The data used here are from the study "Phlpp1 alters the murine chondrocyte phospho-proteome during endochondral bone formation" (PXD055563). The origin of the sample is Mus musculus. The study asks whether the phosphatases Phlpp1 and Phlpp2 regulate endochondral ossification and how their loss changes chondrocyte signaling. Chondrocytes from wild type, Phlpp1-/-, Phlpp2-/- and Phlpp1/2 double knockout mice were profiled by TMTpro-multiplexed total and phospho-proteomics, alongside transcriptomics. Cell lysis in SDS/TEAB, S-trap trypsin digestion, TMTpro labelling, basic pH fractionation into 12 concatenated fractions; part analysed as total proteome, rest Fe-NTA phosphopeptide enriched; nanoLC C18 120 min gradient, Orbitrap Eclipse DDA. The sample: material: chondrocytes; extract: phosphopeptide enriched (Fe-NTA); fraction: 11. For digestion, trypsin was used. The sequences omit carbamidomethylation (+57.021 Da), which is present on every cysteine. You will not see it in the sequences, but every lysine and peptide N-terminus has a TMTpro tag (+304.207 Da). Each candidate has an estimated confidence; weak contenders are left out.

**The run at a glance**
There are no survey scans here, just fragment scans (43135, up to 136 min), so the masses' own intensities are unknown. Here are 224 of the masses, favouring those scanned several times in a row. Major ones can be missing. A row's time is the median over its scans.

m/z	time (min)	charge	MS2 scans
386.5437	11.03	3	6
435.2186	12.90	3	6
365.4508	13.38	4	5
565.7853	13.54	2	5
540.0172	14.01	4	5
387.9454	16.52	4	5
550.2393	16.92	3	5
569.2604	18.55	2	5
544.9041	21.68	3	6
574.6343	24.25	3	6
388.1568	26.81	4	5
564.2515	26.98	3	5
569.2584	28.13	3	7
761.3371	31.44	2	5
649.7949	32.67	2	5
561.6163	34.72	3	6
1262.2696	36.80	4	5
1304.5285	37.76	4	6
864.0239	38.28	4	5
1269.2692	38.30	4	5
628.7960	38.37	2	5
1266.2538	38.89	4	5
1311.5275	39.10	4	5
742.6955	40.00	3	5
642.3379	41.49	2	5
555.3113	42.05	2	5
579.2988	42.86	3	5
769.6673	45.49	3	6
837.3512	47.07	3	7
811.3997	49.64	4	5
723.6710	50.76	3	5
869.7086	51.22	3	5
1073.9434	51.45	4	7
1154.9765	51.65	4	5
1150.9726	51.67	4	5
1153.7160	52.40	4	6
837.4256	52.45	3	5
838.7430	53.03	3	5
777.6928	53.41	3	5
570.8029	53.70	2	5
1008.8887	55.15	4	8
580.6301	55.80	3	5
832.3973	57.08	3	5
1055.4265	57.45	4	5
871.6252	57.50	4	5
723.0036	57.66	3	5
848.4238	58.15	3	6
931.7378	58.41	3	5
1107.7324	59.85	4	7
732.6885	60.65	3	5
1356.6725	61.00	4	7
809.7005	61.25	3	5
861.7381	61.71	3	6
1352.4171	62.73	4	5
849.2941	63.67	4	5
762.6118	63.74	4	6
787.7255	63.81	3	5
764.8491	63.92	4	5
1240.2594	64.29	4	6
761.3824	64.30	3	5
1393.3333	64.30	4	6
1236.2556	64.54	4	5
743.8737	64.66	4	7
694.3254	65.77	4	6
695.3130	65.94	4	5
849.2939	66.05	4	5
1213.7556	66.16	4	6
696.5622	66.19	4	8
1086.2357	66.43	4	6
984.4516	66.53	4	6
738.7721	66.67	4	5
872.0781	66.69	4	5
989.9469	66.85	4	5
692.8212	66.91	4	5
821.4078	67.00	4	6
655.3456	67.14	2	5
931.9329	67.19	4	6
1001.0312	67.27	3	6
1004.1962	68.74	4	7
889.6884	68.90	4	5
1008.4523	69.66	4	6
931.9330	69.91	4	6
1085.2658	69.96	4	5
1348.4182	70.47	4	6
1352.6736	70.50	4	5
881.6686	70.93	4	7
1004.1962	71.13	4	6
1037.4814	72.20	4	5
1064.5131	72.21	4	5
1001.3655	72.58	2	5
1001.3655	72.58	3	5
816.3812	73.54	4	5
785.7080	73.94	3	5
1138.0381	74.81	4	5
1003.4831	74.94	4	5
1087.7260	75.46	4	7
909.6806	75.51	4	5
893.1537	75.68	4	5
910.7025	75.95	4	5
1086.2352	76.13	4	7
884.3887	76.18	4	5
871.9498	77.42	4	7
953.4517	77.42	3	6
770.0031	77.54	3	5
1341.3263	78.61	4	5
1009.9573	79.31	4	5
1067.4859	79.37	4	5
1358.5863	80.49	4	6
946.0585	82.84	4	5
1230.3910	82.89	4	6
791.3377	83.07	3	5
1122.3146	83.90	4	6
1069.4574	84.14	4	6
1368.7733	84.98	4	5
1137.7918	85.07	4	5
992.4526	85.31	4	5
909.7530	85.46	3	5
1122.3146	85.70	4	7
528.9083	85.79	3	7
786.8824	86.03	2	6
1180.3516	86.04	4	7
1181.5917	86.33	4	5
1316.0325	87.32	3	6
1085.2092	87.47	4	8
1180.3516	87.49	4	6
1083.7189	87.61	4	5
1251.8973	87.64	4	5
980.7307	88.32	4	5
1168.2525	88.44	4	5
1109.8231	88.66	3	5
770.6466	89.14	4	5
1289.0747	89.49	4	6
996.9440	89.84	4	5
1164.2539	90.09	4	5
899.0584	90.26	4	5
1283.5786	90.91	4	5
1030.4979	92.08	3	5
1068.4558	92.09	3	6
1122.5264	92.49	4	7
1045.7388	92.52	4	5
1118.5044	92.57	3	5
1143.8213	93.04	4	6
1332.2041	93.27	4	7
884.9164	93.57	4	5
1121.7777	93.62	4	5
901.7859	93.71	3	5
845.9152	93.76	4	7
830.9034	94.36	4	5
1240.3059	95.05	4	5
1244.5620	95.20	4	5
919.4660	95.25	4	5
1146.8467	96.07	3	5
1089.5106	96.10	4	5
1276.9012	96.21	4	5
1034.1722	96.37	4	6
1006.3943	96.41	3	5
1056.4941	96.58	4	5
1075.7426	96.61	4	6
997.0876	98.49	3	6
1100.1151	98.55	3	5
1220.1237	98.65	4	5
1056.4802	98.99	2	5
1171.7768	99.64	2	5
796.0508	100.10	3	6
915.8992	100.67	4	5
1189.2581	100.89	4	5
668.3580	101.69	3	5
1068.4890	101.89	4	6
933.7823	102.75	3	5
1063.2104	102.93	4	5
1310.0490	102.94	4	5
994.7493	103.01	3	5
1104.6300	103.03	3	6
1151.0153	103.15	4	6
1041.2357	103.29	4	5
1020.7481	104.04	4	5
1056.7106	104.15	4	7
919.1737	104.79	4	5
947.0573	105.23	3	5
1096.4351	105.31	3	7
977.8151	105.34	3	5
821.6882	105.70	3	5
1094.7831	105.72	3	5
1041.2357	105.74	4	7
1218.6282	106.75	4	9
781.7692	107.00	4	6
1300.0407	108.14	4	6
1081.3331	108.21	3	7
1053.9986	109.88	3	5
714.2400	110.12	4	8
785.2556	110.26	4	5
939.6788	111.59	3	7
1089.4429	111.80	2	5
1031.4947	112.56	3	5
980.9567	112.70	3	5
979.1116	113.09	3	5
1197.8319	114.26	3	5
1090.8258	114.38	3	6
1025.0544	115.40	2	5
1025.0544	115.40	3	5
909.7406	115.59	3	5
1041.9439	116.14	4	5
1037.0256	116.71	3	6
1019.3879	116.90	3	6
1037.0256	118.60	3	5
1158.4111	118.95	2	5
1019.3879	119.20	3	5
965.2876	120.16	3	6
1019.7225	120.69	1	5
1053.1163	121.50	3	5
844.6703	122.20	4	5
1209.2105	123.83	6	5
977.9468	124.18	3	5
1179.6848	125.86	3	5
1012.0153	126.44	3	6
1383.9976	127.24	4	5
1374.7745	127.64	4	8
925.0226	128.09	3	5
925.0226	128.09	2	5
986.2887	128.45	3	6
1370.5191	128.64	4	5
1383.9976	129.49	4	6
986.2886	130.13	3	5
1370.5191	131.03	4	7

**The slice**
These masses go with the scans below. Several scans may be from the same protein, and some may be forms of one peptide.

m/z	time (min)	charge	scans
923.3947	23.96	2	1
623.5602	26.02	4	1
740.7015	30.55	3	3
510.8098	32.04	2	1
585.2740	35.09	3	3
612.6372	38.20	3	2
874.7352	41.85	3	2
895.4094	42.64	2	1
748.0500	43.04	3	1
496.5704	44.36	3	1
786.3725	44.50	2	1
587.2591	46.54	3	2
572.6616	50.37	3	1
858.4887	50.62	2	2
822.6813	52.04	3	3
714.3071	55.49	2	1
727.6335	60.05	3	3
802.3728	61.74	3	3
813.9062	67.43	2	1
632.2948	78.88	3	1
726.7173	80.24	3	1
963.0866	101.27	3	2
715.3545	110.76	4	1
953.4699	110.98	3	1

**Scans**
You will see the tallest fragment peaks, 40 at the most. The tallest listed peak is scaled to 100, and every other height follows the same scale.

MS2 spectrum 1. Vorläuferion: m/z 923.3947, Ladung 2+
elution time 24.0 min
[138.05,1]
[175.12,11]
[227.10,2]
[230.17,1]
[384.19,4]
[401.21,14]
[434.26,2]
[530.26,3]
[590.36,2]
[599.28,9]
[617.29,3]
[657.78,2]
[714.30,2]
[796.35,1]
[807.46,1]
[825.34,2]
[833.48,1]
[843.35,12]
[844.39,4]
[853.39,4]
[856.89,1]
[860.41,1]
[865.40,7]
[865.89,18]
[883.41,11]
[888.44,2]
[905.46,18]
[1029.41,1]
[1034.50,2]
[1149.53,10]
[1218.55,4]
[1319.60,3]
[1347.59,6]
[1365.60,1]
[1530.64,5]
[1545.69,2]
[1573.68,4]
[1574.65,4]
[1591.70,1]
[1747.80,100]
Fragment matches:
mz,ion
175.12,y1
401.21,y3
530.26,y4
434.26,b1
590.36,b2
905.46,b5
1034.50,b6
1149.53,b7
384.19,y3-NH3
599.28,y5-H3PO4
714.30,y6-H3PO4
843.35,y7-H3PO4
1029.41,y9-H3PO4
657.78,y11-H3PO4++
888.44,b5-NH3
1218.55,b8-H3PO4
1347.59,b9-H3PO4
1573.68,b11-H3PO4
Call: EREADEDS(+79.97)EPER (secure)
Source protein: Ubiquitin carboxyl-terminal hydrolase 39 (Usp39, Q3TIX9)

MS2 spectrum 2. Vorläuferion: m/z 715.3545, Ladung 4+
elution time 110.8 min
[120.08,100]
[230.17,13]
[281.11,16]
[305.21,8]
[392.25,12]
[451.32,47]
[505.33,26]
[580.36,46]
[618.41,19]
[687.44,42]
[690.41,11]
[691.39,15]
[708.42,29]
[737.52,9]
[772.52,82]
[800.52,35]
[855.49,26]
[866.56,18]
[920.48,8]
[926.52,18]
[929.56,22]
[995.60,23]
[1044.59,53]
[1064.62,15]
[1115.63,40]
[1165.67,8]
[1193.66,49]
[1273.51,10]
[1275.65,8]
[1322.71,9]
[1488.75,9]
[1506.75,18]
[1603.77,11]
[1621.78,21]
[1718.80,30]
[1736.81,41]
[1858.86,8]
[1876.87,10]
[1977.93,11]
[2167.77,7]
Fragment matches:
mz,ion
451.32,y1
580.36,y2
708.42,y3
855.49,y4
926.52,y5
392.25,b1
505.33,b2
618.41,b3
690.41,y3-H2O
691.39,y3-NH3
687.44,b4-H3PO4
800.52,b5-H3PO4
929.56,b6-H3PO4
1044.59,b7-H3PO4
1115.63,b8-H3PO4
1275.65,b9-H3PO4
120.08,imm F
305.21,tag ion
Call: SLIS(+79.97)IEDACGCGATLAFQEK (secure)
Source protein: Matrilin-3 (Matn3, O35701)

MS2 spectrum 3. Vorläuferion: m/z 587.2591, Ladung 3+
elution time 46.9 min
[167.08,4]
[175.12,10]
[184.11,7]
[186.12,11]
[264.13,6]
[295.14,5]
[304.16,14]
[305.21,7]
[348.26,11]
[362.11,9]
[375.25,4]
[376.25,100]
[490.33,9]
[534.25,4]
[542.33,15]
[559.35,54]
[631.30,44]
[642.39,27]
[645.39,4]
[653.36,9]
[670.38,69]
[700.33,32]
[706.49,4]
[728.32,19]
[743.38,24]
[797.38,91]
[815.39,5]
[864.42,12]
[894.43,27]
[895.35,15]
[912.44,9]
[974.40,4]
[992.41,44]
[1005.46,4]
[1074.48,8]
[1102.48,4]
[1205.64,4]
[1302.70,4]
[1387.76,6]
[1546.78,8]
Fragment matches:
mz,ion
175.12,y1
304.16,y2
534.25,y4
631.30,y5
895.35,y7
992.41,y8
376.25,b1
700.33,y6-H3PO4
797.38,y7-H3PO4
894.43,y8-H3PO4
974.40,y8-H2O
542.33,b3-H3PO4
670.38,b4-H3PO4
348.26,a1
362.11,internal PPS(+79.97)
305.21,tag ion
Call: APS(+79.97)QPPS(+79.97)PTEER (secure)
Source protein: Gem-associated protein 5 (Gemin5, Q8BX17)

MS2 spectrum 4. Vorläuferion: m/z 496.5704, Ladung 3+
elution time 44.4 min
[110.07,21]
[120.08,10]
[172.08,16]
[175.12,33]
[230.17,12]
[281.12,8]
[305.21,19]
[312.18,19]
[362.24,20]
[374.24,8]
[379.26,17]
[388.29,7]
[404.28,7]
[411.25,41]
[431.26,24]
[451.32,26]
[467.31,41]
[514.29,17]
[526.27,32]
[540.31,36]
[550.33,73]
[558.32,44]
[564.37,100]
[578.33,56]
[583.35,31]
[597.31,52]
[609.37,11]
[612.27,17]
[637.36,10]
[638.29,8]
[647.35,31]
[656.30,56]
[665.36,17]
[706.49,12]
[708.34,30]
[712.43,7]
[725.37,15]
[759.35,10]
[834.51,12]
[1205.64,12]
Fragment matches:
mz,ion
175.12,y1
312.18,y2
411.25,y3
526.27,y4
597.31,y5
725.37,y6
362.24,b1
708.34,y6-NH3
431.26,b2-H3PO4
578.33,b3-H3PO4
665.36,b4-H3PO4
110.07,imm H
120.08,imm F
305.21,tag ion
Call: GS(+79.97)FSQADVHR (probable)
Source protein: Transcription factor p65 (Rela, Q04207)

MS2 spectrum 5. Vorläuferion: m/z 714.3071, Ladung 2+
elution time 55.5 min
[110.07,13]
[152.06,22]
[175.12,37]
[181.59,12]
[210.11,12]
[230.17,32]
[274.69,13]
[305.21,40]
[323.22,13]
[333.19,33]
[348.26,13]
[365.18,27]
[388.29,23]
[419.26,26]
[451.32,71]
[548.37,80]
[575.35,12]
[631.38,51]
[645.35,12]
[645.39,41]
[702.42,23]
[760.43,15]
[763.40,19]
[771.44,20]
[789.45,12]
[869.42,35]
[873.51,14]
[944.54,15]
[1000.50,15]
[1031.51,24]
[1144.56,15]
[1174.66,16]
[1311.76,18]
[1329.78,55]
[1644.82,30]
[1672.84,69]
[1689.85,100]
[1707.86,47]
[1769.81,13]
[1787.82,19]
Fragment matches: -
Call: unassigned

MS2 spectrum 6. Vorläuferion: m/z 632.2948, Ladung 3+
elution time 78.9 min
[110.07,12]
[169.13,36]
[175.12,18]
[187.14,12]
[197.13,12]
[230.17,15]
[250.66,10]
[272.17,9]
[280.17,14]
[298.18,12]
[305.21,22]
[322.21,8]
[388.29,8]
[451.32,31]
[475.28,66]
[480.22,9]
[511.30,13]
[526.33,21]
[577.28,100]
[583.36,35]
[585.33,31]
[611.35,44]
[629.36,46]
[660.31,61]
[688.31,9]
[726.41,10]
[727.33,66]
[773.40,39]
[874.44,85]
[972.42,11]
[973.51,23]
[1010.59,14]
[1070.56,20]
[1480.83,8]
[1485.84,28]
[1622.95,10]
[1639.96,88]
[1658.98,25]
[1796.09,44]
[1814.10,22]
Fragment matches:
mz,ion
175.12,y1
480.22,y4
577.28,y5
972.42,y8
727.33,b4
660.31,y6-H3PO4
773.40,y7-H3PO4
874.44,y8-H3PO4
973.51,y9-H3PO4
1070.56,y10-H3PO4
475.28,b2-H3PO4
629.36,b4-H3PO4
726.41,b5-H3PO4
169.13,internal PV-CO
197.13,internal PV
280.17,internal PVT-H2O
298.18,internal PVT
305.21,tag ion
Call: TS(+79.97)PGPVTIT(+79.97)PSSMR (probable); else T(+79.97)SPGPVTIT(+79.97)PSSMR (outside chance)
Source protein: Denticleless protein homolog (Dtl, Q3TLR7)

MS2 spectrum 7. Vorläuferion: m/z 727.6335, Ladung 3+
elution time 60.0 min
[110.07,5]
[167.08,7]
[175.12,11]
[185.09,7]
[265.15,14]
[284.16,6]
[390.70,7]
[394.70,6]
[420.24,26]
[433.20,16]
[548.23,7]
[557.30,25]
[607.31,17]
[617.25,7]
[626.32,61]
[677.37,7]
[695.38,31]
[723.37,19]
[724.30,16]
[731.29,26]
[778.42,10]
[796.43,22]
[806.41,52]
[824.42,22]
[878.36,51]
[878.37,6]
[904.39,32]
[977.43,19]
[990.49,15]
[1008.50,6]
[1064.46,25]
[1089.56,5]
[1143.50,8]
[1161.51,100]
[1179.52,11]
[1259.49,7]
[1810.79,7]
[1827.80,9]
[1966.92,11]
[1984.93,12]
Fragment matches:
mz,ion
175.12,y1
433.20,y3
548.23,y4
1259.49,y10
420.24,b1
557.30,b2
724.30,b3
617.25,y5-H3PO4
731.29,y6-H3PO4
878.36,y7-H3PO4
977.43,y8-H3PO4
1064.46,y9-H3PO4
1161.51,y10-H3PO4
626.32,b3-H3PO4
723.37,b4-H3PO4
824.42,b5-H3PO4
904.39,b5-H2O
1008.50,b7-H3PO4
167.08,internal PS-H2O
185.09,internal PS
284.16,internal PSV
110.07,imm H
Call: DHS(+79.97)PTPSVFNS(+79.97)DEER (secure)
Source protein: Pre-mRNA 3'-end-processing factor FIP1 (Fip1l1, Q9D824)

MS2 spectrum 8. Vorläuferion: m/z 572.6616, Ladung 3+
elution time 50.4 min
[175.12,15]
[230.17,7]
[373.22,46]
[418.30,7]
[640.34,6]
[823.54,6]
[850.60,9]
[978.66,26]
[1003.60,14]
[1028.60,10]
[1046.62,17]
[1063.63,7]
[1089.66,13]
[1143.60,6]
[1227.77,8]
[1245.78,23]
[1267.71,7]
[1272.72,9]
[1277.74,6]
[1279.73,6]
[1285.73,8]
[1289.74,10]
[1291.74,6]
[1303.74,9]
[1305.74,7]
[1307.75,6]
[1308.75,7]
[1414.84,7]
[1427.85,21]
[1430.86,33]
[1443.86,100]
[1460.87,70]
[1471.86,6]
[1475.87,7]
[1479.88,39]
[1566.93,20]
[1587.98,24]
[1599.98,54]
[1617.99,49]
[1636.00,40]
Fragment matches:
mz,ion
175.12,y1
373.22,y3
418.30,b1
850.60,b2
978.66,b3
640.34,y6-H3PO4
1245.78,b6-H3PO4
Call: LKQPST(+79.97)PTR (favoured); else LKQPS(+79.97)TPTR (outside chance)
Source protein: Dual specificity mitogen-activated protein kinase kinase 2 (Map2k2, Q63932)

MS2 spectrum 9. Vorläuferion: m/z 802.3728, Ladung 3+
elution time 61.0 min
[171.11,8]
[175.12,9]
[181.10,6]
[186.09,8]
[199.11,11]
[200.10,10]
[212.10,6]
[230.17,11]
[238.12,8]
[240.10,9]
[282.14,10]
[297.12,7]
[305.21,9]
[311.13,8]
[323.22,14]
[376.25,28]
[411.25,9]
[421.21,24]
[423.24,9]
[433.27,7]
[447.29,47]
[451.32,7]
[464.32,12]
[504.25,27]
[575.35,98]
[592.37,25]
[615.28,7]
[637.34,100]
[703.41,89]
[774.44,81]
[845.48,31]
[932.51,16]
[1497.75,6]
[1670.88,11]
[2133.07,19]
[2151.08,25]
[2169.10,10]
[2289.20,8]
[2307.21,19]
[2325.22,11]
Fragment matches:
mz,ion
421.21,y4
376.25,b1
447.29,b2
575.35,b3
703.41,b4
774.44,b5
845.48,b6
932.51,b7
504.25,y5-H3PO4
171.11,internal PT-CO
181.10,internal PT-H2O
186.09,internal GQ
199.11,internal PT
200.10,internal AQ
305.21,tag ion
Call: AAQQAASSSGQGQQAQT(+79.97)PTGF (favoured); else AAQQAASS(+79.97)SGQGQQAQTPTGF (outside chance)
Source protein: Isoform 2 of Casein kinase I isoform alpha (Csnk1a1, Q8BK63-2) (or a close relative)

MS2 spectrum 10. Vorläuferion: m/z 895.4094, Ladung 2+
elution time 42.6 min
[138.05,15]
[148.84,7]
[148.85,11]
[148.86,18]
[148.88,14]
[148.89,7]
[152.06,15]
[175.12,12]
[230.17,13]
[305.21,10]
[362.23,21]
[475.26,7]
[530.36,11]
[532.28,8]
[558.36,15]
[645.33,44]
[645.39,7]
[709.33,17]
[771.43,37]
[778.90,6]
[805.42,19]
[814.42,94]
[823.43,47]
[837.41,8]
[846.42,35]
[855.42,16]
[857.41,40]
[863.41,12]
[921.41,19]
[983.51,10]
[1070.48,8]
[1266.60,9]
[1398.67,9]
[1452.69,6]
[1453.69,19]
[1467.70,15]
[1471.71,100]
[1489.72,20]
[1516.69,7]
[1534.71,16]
Fragment matches:
mz,ion
175.12,y1
475.26,y4
709.33,y6
921.41,y8
362.23,b1
558.36,b3
645.39,b4
645.33,y6-CH4SO
857.41,y8-CH4SO
771.43,b6-H3PO4
983.51,b8-H3PO4
530.36,a3
846.42,parent-H3PO4++
863.41,parent-CH4SO++
305.21,tag ion
Call: GPVSGS(+79.97)PDSM(+15.99)NVSR (secure)
Source protein: Inhibitor of nuclear factor kappa-B kinase subunit beta (Ikbkb, O88351)

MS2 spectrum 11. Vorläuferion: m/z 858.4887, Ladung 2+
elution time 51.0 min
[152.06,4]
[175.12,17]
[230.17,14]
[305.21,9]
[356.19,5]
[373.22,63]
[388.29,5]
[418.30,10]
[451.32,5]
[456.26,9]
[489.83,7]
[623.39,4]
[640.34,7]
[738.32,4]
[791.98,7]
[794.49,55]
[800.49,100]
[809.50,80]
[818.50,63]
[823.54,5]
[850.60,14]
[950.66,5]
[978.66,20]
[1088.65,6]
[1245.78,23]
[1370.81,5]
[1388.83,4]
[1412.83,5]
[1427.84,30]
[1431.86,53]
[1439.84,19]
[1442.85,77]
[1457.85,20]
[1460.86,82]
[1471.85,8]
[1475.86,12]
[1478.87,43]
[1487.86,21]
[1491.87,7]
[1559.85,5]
Fragment matches:
mz,ion
175.12,y1
373.22,y3
738.32,y6
418.30,b1
850.60,b2
978.66,b3
356.19,y3-NH3
456.26,y4-H3PO4
640.34,y6-H3PO4
1245.78,b6-H3PO4
623.39,b6-H3PO4++
950.66,a3
809.50,parent-H3PO4++
305.21,tag ion
Call: LKQPST(+79.97)PTR (secure)
Source protein: Dual specificity mitogen-activated protein kinase kinase 2 (Map2k2, Q63932)

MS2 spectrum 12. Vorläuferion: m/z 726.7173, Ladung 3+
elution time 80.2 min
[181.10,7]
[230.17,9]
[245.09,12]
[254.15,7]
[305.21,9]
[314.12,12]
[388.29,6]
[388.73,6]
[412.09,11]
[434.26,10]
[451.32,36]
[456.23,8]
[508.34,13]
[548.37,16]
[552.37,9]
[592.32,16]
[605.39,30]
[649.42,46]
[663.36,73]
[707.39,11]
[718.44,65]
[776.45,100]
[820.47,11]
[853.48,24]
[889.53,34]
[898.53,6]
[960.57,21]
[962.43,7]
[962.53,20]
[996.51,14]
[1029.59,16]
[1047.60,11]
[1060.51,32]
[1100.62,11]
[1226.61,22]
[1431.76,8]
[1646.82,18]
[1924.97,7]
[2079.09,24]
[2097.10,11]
Fragment matches:
mz,ion
451.32,y1
552.37,y2
649.42,y3
1060.51,y6
434.26,b1
592.32,b3
663.36,b4
776.45,b5
889.53,b6
960.57,b7
1047.60,b8
718.44,y4-H3PO4
962.53,y6-H3PO4
996.51,y6-CH4SO
1029.59,b8-H2O
1100.62,b9-H2O
245.09,internal PM(+15.99)
412.09,internal PM(+15.99)S(+79.97)
305.21,tag ion
Call: ESAALLASAPM(+15.99)S(+79.97)PTK (secure)
Source protein: Sodium channel modifier 1 (Scnm1, Q8K136)

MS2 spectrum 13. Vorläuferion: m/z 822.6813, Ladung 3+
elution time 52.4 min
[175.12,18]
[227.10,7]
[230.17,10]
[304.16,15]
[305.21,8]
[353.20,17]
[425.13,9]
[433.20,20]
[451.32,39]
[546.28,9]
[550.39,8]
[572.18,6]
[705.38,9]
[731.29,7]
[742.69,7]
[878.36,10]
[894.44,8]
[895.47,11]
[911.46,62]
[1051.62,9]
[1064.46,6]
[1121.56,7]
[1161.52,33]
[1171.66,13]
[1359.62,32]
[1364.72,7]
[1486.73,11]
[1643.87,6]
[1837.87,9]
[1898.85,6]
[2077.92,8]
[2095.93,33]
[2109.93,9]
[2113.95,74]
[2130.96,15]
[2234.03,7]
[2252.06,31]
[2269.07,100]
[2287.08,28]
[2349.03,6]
Compared with scan 7, this peptide measures about 285.14 Da heavier. Recurring here: that scan's y1 and y3. Moved by the same mass: that scan's b1 to 705.38 (b3 here).
Fragment matches:
mz,ion
175.12,y1
304.16,y2
433.20,y3
705.38,b3
353.20,b3++
731.29,y6-H3PO4
878.36,y7-H3PO4
1064.46,y9-H3PO4
1161.52,y10-H3PO4
1359.62,y12-H3PO4
911.46,b5-H3PO4
305.21,tag ion
Call: ERDHS(+79.97)PTPSVFNS(+79.97)DEER (secure)
Source protein: Pre-mRNA 3'-end-processing factor FIP1 (Fip1l1, Q9D824)

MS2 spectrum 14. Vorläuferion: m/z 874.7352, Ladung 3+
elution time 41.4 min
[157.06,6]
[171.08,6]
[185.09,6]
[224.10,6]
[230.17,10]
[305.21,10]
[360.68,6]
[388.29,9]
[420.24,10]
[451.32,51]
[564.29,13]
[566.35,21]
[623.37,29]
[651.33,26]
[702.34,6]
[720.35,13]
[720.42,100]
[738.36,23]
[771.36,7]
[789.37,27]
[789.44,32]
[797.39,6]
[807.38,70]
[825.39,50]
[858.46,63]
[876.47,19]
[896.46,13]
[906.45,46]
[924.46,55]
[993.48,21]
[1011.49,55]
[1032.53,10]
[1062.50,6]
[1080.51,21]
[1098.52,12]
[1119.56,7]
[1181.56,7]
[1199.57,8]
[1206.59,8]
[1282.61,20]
Fragment matches:
mz,ion
451.32,y1
566.35,y2
623.37,y3
720.42,y4
420.24,b1
564.29,b3
651.33,b4
738.36,b5
825.39,b6
924.46,b7
1011.49,b8
1098.52,b9
1199.57,b10
789.44,y5-H3PO4
876.47,y6-H3PO4
720.35,b5-H2O
807.38,b6-H2O
906.45,b7-H2O
993.48,b8-H2O
1080.51,b9-H2O
1181.56,b10-H2O
1282.61,b11-H2O
797.39,a6
896.46,a7
305.21,tag ion
Call: DSGSSSVSSTTSSSSSS(+79.97)PGDK (probable)
Source protein: Zinc finger protein 703 (Znf703, P0CL69)

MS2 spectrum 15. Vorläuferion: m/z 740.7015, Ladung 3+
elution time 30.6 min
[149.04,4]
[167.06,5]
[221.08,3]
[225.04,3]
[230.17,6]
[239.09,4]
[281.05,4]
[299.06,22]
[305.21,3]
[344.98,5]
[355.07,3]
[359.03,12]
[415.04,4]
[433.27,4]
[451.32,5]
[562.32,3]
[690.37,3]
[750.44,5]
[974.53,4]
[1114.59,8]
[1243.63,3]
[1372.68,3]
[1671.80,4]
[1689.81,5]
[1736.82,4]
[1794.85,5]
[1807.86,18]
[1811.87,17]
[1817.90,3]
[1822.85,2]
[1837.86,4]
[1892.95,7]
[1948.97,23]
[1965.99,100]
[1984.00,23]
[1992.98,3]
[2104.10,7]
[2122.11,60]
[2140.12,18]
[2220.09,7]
Fragment matches:
mz,ion
451.32,y1
750.44,y5
433.27,b1
562.32,b2
690.37,b3
974.53,b5
1114.59,b7-H3PO4
1243.63,b8-H3PO4
1372.68,b9-H3PO4
1671.80,b13-H3PO4
2220.09,parent
305.21,tag ion
Call: QEQQRAS(+79.97)EEGGGQK (probable)
Source protein: Golgi membrane protein 1 (Golm1, Q91XA2)

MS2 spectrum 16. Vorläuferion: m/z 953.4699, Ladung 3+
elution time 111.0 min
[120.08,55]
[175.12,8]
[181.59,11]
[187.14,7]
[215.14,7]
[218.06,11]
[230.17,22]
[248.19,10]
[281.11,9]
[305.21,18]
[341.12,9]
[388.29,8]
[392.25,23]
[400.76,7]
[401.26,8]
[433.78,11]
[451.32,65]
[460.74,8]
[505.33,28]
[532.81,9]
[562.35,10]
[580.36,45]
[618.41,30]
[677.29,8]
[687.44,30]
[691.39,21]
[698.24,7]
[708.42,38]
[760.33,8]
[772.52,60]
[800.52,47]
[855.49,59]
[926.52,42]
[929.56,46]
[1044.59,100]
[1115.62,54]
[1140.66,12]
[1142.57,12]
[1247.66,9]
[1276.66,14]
Same neutral mass as scan 2, in a different charge state and at about the same time. Recurring here: scan 2's b1, b2, b3, y1, y2, y3, y4 and y5.
Fragment matches:
mz,ion
451.32,y1
580.36,y2
708.42,y3
855.49,y4
926.52,y5
1140.66,y7
392.25,b1
505.33,b2
618.41,b3
1142.57,b7
562.35,y2-H2O
691.39,y3-NH3
687.44,b4-H3PO4
800.52,b5-H3PO4
929.56,b6-H3PO4
1044.59,b7-H3PO4
1115.62,b8-H3PO4
187.14,internal TL-CO
215.14,internal TL
218.06,internal CG
120.08,imm F
305.21,tag ion
Call: SLIS(+79.97)IEDACGCGATLAFQEK (secure)
Source protein: Matrilin-3 (Matn3, O35701)

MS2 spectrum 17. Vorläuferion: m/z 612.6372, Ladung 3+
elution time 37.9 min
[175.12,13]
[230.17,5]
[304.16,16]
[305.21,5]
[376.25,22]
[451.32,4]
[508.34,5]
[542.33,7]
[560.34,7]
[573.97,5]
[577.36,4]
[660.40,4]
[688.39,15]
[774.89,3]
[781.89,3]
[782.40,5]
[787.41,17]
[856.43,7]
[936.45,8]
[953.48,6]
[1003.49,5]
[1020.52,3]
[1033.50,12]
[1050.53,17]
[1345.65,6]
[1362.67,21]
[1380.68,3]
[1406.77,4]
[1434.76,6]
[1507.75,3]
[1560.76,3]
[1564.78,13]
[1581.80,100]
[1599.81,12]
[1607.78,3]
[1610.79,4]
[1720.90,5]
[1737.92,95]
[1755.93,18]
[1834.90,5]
Fragment matches:
mz,ion
175.12,y1
304.16,y2
787.41,y6
376.25,b1
560.34,b3
688.39,b4
856.43,y7-H3PO4
953.48,y8-H3PO4
1050.53,y9-H3PO4
1362.67,y12-H3PO4
542.33,b3-H2O
1434.76,b11-H3PO4
782.40,b12-H3PO4++
660.40,a4
305.21,tag ion
Call: APSQPPS(+79.97)PTREER (secure)
Source protein: a variant or close relative of Gem-associated protein 5 (Gemin5, Q8BX17)

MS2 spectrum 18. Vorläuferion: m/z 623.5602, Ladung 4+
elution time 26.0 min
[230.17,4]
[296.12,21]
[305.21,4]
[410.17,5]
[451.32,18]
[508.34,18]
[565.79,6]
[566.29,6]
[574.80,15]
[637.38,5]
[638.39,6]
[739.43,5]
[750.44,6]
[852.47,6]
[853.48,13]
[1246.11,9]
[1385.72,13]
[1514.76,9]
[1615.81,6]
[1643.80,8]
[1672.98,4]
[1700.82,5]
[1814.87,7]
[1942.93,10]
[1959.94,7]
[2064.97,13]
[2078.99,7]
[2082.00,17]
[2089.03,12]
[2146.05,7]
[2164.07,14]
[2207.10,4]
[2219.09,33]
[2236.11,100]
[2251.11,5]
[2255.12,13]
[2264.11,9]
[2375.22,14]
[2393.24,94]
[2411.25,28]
Fragment matches:
mz,ion
451.32,y1
750.44,y5
574.80,y9-H3PO4++
1385.72,b9-H3PO4
1514.76,b10-H3PO4
1643.80,b11-H3PO4
1700.82,b12-H3PO4
1814.87,b14-H3PO4
1942.93,b15-H3PO4
1246.11,parent++
305.21,tag ion
Call: DRQEQQRAS(+79.97)EEGGGQK (probable)
Source protein: Golgi membrane protein 1 (Golm1, Q91XA2)

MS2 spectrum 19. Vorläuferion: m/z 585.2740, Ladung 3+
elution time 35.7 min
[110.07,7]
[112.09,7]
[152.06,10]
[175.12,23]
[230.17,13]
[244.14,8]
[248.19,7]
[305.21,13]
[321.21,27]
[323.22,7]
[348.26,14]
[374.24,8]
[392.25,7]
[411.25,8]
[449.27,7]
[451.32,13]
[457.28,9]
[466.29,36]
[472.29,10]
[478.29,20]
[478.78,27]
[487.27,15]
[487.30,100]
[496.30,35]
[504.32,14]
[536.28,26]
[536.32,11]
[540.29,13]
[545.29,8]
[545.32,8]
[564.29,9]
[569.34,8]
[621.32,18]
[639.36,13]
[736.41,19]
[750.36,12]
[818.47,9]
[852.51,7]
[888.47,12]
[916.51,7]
Fragment matches:
mz,ion
175.12,y1
411.25,y3
540.29,y4
639.36,y5
736.41,y6
392.25,b1
449.27,b2
564.29,b3
621.32,b4
750.36,b5
110.07,imm H
112.09,imm R-NH3
305.21,tag ion
Call: SGDGEST(+79.97)PVEHVR (favoured); else SGDGES(+79.97)TPVEHVR (outside chance)
Source protein: Cytoplasmic FMR1-interacting protein 1 (Cyfip1, Q7TMB8)

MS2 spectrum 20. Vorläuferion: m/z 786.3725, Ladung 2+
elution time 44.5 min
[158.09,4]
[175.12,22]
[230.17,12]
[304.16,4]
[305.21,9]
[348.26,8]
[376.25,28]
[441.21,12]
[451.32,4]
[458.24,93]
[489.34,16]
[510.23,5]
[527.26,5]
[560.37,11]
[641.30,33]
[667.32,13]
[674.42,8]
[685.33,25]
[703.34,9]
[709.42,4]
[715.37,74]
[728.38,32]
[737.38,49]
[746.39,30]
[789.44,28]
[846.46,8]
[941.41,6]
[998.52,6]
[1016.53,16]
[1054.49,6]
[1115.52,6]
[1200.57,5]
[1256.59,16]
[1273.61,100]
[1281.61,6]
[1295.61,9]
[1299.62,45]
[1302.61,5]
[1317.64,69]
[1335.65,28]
Fragment matches:
mz,ion
175.12,y1
304.16,y2
458.24,y4
376.25,b1
489.34,b2
560.37,b3
674.42,b4
789.44,b5
846.46,b6
158.09,y1-NH3
441.21,y4-NH3
527.26,y5-H3PO4
685.33,y7-H3PO4
1016.53,b8-H3PO4
348.26,a1
737.38,parent-H3PO4++
305.21,tag ion
Call: ALANDGTS(+79.97)PGER (secure)
Source protein: SH2B adapter protein 1 (Sh2b1, Q91ZM2)

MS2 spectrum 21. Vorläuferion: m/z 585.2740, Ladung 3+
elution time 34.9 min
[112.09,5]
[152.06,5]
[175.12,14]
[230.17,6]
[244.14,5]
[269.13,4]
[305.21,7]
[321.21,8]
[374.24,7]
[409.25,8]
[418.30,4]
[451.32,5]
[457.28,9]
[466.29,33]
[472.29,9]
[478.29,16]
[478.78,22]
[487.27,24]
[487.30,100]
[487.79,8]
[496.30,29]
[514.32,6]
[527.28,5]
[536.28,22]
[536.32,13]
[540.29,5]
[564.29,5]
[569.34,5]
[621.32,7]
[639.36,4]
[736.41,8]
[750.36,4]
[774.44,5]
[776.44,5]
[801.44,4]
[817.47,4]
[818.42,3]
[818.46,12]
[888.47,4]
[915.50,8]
Fragment matches:
mz,ion
175.12,y1
540.29,y4
639.36,y5
736.41,y6
564.29,b3
621.32,b4
750.36,b5
112.09,imm R-NH3
305.21,tag ion
Call: SGDGEST(+79.97)PVEHVR (uncertain); else SGDGES(+79.97)TPVEHVR (outside chance)
Source protein: Cytoplasmic FMR1-interacting protein 1 (Cyfip1, Q7TMB8)

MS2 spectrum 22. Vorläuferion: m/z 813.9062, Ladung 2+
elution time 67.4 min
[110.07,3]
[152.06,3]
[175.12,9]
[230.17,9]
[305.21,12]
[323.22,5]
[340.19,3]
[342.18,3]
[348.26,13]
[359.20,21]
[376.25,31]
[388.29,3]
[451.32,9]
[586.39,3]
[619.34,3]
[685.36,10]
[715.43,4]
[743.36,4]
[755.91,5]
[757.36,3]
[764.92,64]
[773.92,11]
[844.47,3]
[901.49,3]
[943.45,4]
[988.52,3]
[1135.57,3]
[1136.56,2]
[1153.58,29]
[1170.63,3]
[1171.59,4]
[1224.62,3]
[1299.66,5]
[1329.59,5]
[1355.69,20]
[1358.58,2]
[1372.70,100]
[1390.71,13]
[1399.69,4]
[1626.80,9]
Fragment matches:
mz,ion
175.12,y1
359.20,y3
376.25,b1
586.39,b3
715.43,b4
844.47,b5
901.49,b6
988.52,b7
342.18,y3-NH3
685.36,y7-H3PO4
943.45,y9-H3PO4
1153.58,y11-H3PO4
1170.63,b9-H3PO4
348.26,a1
764.92,parent-H3PO4++
1626.80,parent
340.19,internal PLE
305.21,tag ion
Call: APLEEGSLS(+79.97)PSR (secure)
Source protein: Raftlin-2 (Rftn2, Q8CHX7)

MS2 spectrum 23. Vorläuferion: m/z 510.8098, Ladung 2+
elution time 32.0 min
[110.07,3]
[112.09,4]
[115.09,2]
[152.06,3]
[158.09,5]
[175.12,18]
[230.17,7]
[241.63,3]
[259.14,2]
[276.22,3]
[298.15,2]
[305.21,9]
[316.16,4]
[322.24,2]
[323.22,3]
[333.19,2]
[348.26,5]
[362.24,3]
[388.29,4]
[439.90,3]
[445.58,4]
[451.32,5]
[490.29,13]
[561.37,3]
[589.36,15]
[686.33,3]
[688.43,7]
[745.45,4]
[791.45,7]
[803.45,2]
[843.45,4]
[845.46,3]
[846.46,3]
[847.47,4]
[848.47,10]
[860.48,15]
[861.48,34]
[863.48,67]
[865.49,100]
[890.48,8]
Fragment matches:
mz,ion
175.12,y1
333.19,y3
362.24,b1
490.29,b2
589.36,b3
688.43,b4
745.45,b5
158.09,y1-NH3
259.14,y2-NH3
316.16,y3-NH3
561.37,a3
112.09,imm R-NH3
305.21,tag ion
Call: GQVVGTR (secure)
Source protein: Bifunctional 3'-phosphoadenosine 5'-phosphosulfate synthase 2 (Papss2, O88428) (or a close relative)

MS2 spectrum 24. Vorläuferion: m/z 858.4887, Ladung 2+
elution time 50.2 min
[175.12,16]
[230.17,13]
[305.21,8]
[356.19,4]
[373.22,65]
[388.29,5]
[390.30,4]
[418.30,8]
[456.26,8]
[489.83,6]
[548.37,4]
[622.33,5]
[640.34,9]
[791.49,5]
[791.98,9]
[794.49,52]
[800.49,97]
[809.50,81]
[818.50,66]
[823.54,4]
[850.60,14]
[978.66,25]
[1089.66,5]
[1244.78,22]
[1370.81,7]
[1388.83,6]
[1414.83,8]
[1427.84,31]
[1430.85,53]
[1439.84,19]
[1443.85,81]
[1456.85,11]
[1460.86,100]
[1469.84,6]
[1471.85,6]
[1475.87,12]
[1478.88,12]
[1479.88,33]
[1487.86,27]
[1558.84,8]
Same precursor as scan 11. Recurring here: that scan's b1, b2, b3, y1 and y3.
Fragment matches:
mz,ion
175.12,y1
373.22,y3
418.30,b1
850.60,b2
978.66,b3
356.19,y3-NH3
456.26,y4-H3PO4
640.34,y6-H3PO4
390.30,a1
809.50,parent-H3PO4++
305.21,tag ion
Call: LKQPST(+79.97)PTR (probable)
Source protein: Dual specificity mitogen-activated protein kinase kinase 2 (Map2k2, Q63932)

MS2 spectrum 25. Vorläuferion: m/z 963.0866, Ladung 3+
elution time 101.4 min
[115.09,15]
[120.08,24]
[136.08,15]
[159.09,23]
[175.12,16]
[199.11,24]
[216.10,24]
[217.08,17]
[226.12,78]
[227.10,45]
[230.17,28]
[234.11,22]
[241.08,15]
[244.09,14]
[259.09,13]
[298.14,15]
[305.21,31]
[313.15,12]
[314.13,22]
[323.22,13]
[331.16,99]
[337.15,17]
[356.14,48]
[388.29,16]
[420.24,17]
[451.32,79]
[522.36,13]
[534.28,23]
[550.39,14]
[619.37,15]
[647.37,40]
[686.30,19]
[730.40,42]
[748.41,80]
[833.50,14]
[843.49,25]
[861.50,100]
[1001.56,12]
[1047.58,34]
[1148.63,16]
Fragment matches:
mz,ion
234.11,y2
331.16,y3
686.30,y6
420.24,b1
534.28,b2
647.37,b3
748.41,b4
861.50,b5
1047.58,b6
1148.63,b7
216.10,y2-H2O
217.08,y2-NH3
313.15,y3-H2O
314.13,y3-NH3
730.40,b4-H2O
843.49,b5-H2O
619.37,a3
833.50,a5
199.11,internal PE-CO
226.12,internal PQ
227.10,internal PE
241.08,internal EE-H2O
244.09,internal EGG
259.09,internal EE
356.14,internal PEE
159.09,imm W
305.21,tag ion
Call: DNLTLWTADS(+79.97)AGEEGGEAPEEPQS (probable)
Source protein: 14-3-3 protein sigma (Sfn, O70456)

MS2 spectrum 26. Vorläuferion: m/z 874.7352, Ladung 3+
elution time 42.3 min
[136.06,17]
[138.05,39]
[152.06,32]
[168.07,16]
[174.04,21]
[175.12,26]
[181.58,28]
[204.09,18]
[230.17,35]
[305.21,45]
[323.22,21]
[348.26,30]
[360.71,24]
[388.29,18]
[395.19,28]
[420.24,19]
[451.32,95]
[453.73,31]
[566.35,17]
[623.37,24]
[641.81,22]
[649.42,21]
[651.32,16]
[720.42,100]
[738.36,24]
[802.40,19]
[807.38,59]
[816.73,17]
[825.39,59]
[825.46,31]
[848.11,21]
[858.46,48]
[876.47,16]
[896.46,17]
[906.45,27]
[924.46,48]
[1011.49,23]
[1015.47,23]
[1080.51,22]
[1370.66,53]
Same precursor as scan 14. Shared peaks include that scan's b5, b6, b7, b8, y1, y2, y3 and y4.
Fragment matches:
mz,ion
451.32,y1
566.35,y2
623.37,y3
720.42,y4
360.71,y4++
420.24,b1
651.32,b4
738.36,b5
825.39,b6
924.46,b7
1011.49,b8
876.47,y6-H3PO4
807.38,b6-H2O
906.45,b7-H2O
1080.51,b9-H2O
896.46,a7
305.21,tag ion
Call: DSGSSSVSSTTSSSSSS(+79.97)PGDK (favoured); else DSGSSSVSSTTSSSSS(+79.97)SPGDK (outside chance); else DSGSSSVSS(+79.97)TTSSSSSSPGDK (outside chance)
Source protein: Zinc finger protein 703 (Znf703, P0CL69)

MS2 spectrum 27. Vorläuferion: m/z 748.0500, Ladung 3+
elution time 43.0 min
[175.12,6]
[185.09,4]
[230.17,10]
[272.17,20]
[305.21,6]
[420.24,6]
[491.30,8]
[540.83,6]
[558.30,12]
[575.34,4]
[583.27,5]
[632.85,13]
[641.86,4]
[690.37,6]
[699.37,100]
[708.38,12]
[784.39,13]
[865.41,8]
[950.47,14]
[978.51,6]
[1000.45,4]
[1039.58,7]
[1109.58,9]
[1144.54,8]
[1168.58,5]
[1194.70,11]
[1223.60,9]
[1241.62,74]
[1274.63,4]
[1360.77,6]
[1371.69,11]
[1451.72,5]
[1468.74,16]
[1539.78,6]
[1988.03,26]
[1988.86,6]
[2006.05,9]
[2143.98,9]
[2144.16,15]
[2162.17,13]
Fragment matches:
mz,ion
175.12,y1
558.30,y6
784.39,y8
1194.70,b5
950.47,y10-H3PO4
1360.77,b7-H3PO4
305.21,tag ion
Call: EQEAKPS(+79.97)PEPAAGSR (probable)
Source protein: Zinc finger protein 703 (Znf703, P0CL69)

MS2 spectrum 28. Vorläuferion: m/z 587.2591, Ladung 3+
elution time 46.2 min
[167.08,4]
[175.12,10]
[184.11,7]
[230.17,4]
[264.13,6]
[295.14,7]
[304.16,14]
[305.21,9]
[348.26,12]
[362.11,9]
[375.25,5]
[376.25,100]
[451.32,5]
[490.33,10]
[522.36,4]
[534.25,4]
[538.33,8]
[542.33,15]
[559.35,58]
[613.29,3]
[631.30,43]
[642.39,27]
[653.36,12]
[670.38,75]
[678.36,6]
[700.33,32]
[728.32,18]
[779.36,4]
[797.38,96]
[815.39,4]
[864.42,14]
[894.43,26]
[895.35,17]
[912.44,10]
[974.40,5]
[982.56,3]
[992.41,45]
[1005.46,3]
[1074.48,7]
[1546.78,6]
Same precursor as scan 3. The peaks in common include that scan's b1, y1, y2, y4, y5, y7 and y8.
Fragment matches:
mz,ion
175.12,y1
304.16,y2
534.25,y4
631.30,y5
895.35,y7
992.41,y8
376.25,b1
613.29,y5-H2O
700.33,y6-H3PO4
797.38,y7-H3PO4
894.43,y8-H3PO4
974.40,y8-H2O
542.33,b3-H3PO4
670.38,b4-H3PO4
348.26,a1
362.11,internal PPS(+79.97)
305.21,tag ion
Call: APS(+79.97)QPPS(+79.97)PTEER (secure)
Source protein: Gem-associated protein 5 (Gemin5, Q8BX17)

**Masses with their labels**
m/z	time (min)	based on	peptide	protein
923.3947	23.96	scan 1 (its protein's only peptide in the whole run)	EREADEDS(+79.97)EPER	Usp39 (rests on one peptide)
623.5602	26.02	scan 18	DRQEQQRAS(+79.97)EEGGGQK	Golm1
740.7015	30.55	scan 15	QEQQRAS(+79.97)EEGGGQK	Golm1
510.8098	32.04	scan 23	GQVVGTR	Papss2 (or a close relative)
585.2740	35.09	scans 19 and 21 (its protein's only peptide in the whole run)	SGDGEST(+79.97)PVEHVR (site uncertain)	Cyfip1 (rests on one peptide)
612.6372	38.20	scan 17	APSQPPS(+79.97)PTREER	a variant or close relative of Gemin5
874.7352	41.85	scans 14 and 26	DSGSSSVSSTTSSSSSS(+79.97)PGDK	Znf703
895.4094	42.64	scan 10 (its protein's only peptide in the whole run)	GPVSGS(+79.97)PDSM(+15.99)NVSR	Ikbkb (rests on one peptide)
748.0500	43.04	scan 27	EQEAKPS(+79.97)PEPAAGSR	Znf703
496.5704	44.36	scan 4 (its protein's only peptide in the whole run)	GS(+79.97)FSQADVHR	Rela (rests on one peptide)
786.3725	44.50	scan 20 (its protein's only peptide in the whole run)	ALANDGTS(+79.97)PGER	Sh2b1 (rests on one peptide)
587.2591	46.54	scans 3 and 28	APS(+79.97)QPPS(+79.97)PTEER	Gemin5
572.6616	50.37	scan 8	LKQPST(+79.97)PTR (site uncertain)	Map2k2
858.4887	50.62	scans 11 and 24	LKQPST(+79.97)PTR	Map2k2
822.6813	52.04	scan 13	ERDHS(+79.97)PTPSVFNS(+79.97)DEER	Fip1l1
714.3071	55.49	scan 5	not assigned	-
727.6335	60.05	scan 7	DHS(+79.97)PTPSVFNS(+79.97)DEER	Fip1l1
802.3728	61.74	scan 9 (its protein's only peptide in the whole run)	AAQQAASSSGQGQQAQT(+79.97)PTGF (site uncertain)	Csnk1a1 (or a close relative) (rests on one peptide)
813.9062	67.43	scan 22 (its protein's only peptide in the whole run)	APLEEGSLS(+79.97)PSR	Rftn2 (rests on one peptide)
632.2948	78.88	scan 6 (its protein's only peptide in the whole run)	TS(+79.97)PGPVTIT(+79.97)PSSMR (site uncertain)	Dtl (rests on one peptide)
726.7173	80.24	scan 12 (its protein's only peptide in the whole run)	ESAALLASAPM(+15.99)S(+79.97)PTK	Scnm1 (rests on one peptide)
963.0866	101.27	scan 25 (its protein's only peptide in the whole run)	DNLTLWTADS(+79.97)AGEEGGEAPEEPQS	Sfn (rests on one peptide)
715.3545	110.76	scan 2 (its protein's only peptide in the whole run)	SLIS(+79.97)IEDACGCGATLAFQEK	Matn3 (rests on one peptide)
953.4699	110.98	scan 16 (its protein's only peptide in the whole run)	SLIS(+79.97)IEDACGCGATLAFQEK	Matn3 (rests on one peptide)

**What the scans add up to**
- Scans 3, 17 and 28: 2 peptides of Gem-associated protein 5 (Gemin5, Q8BX17) or of its close relatives.
- Scans 7 and 13: 2 peptides of Pre-mRNA 3'-end-processing factor FIP1 (Fip1l1, Q9D824). These scans cover residues 475-491 of its 581 residues.
- Scans 14, 26 and 27: 2 peptides of Zinc finger protein 703 (Znf703, P0CL69). These scans cover residues 175-195 and 251-265 of its 594 residues.
- Scans 15 and 18: 2 peptides of Golgi membrane protein 1 (Golm1, Q91XA2). These scans cover residues 311-326 of its 393 residues.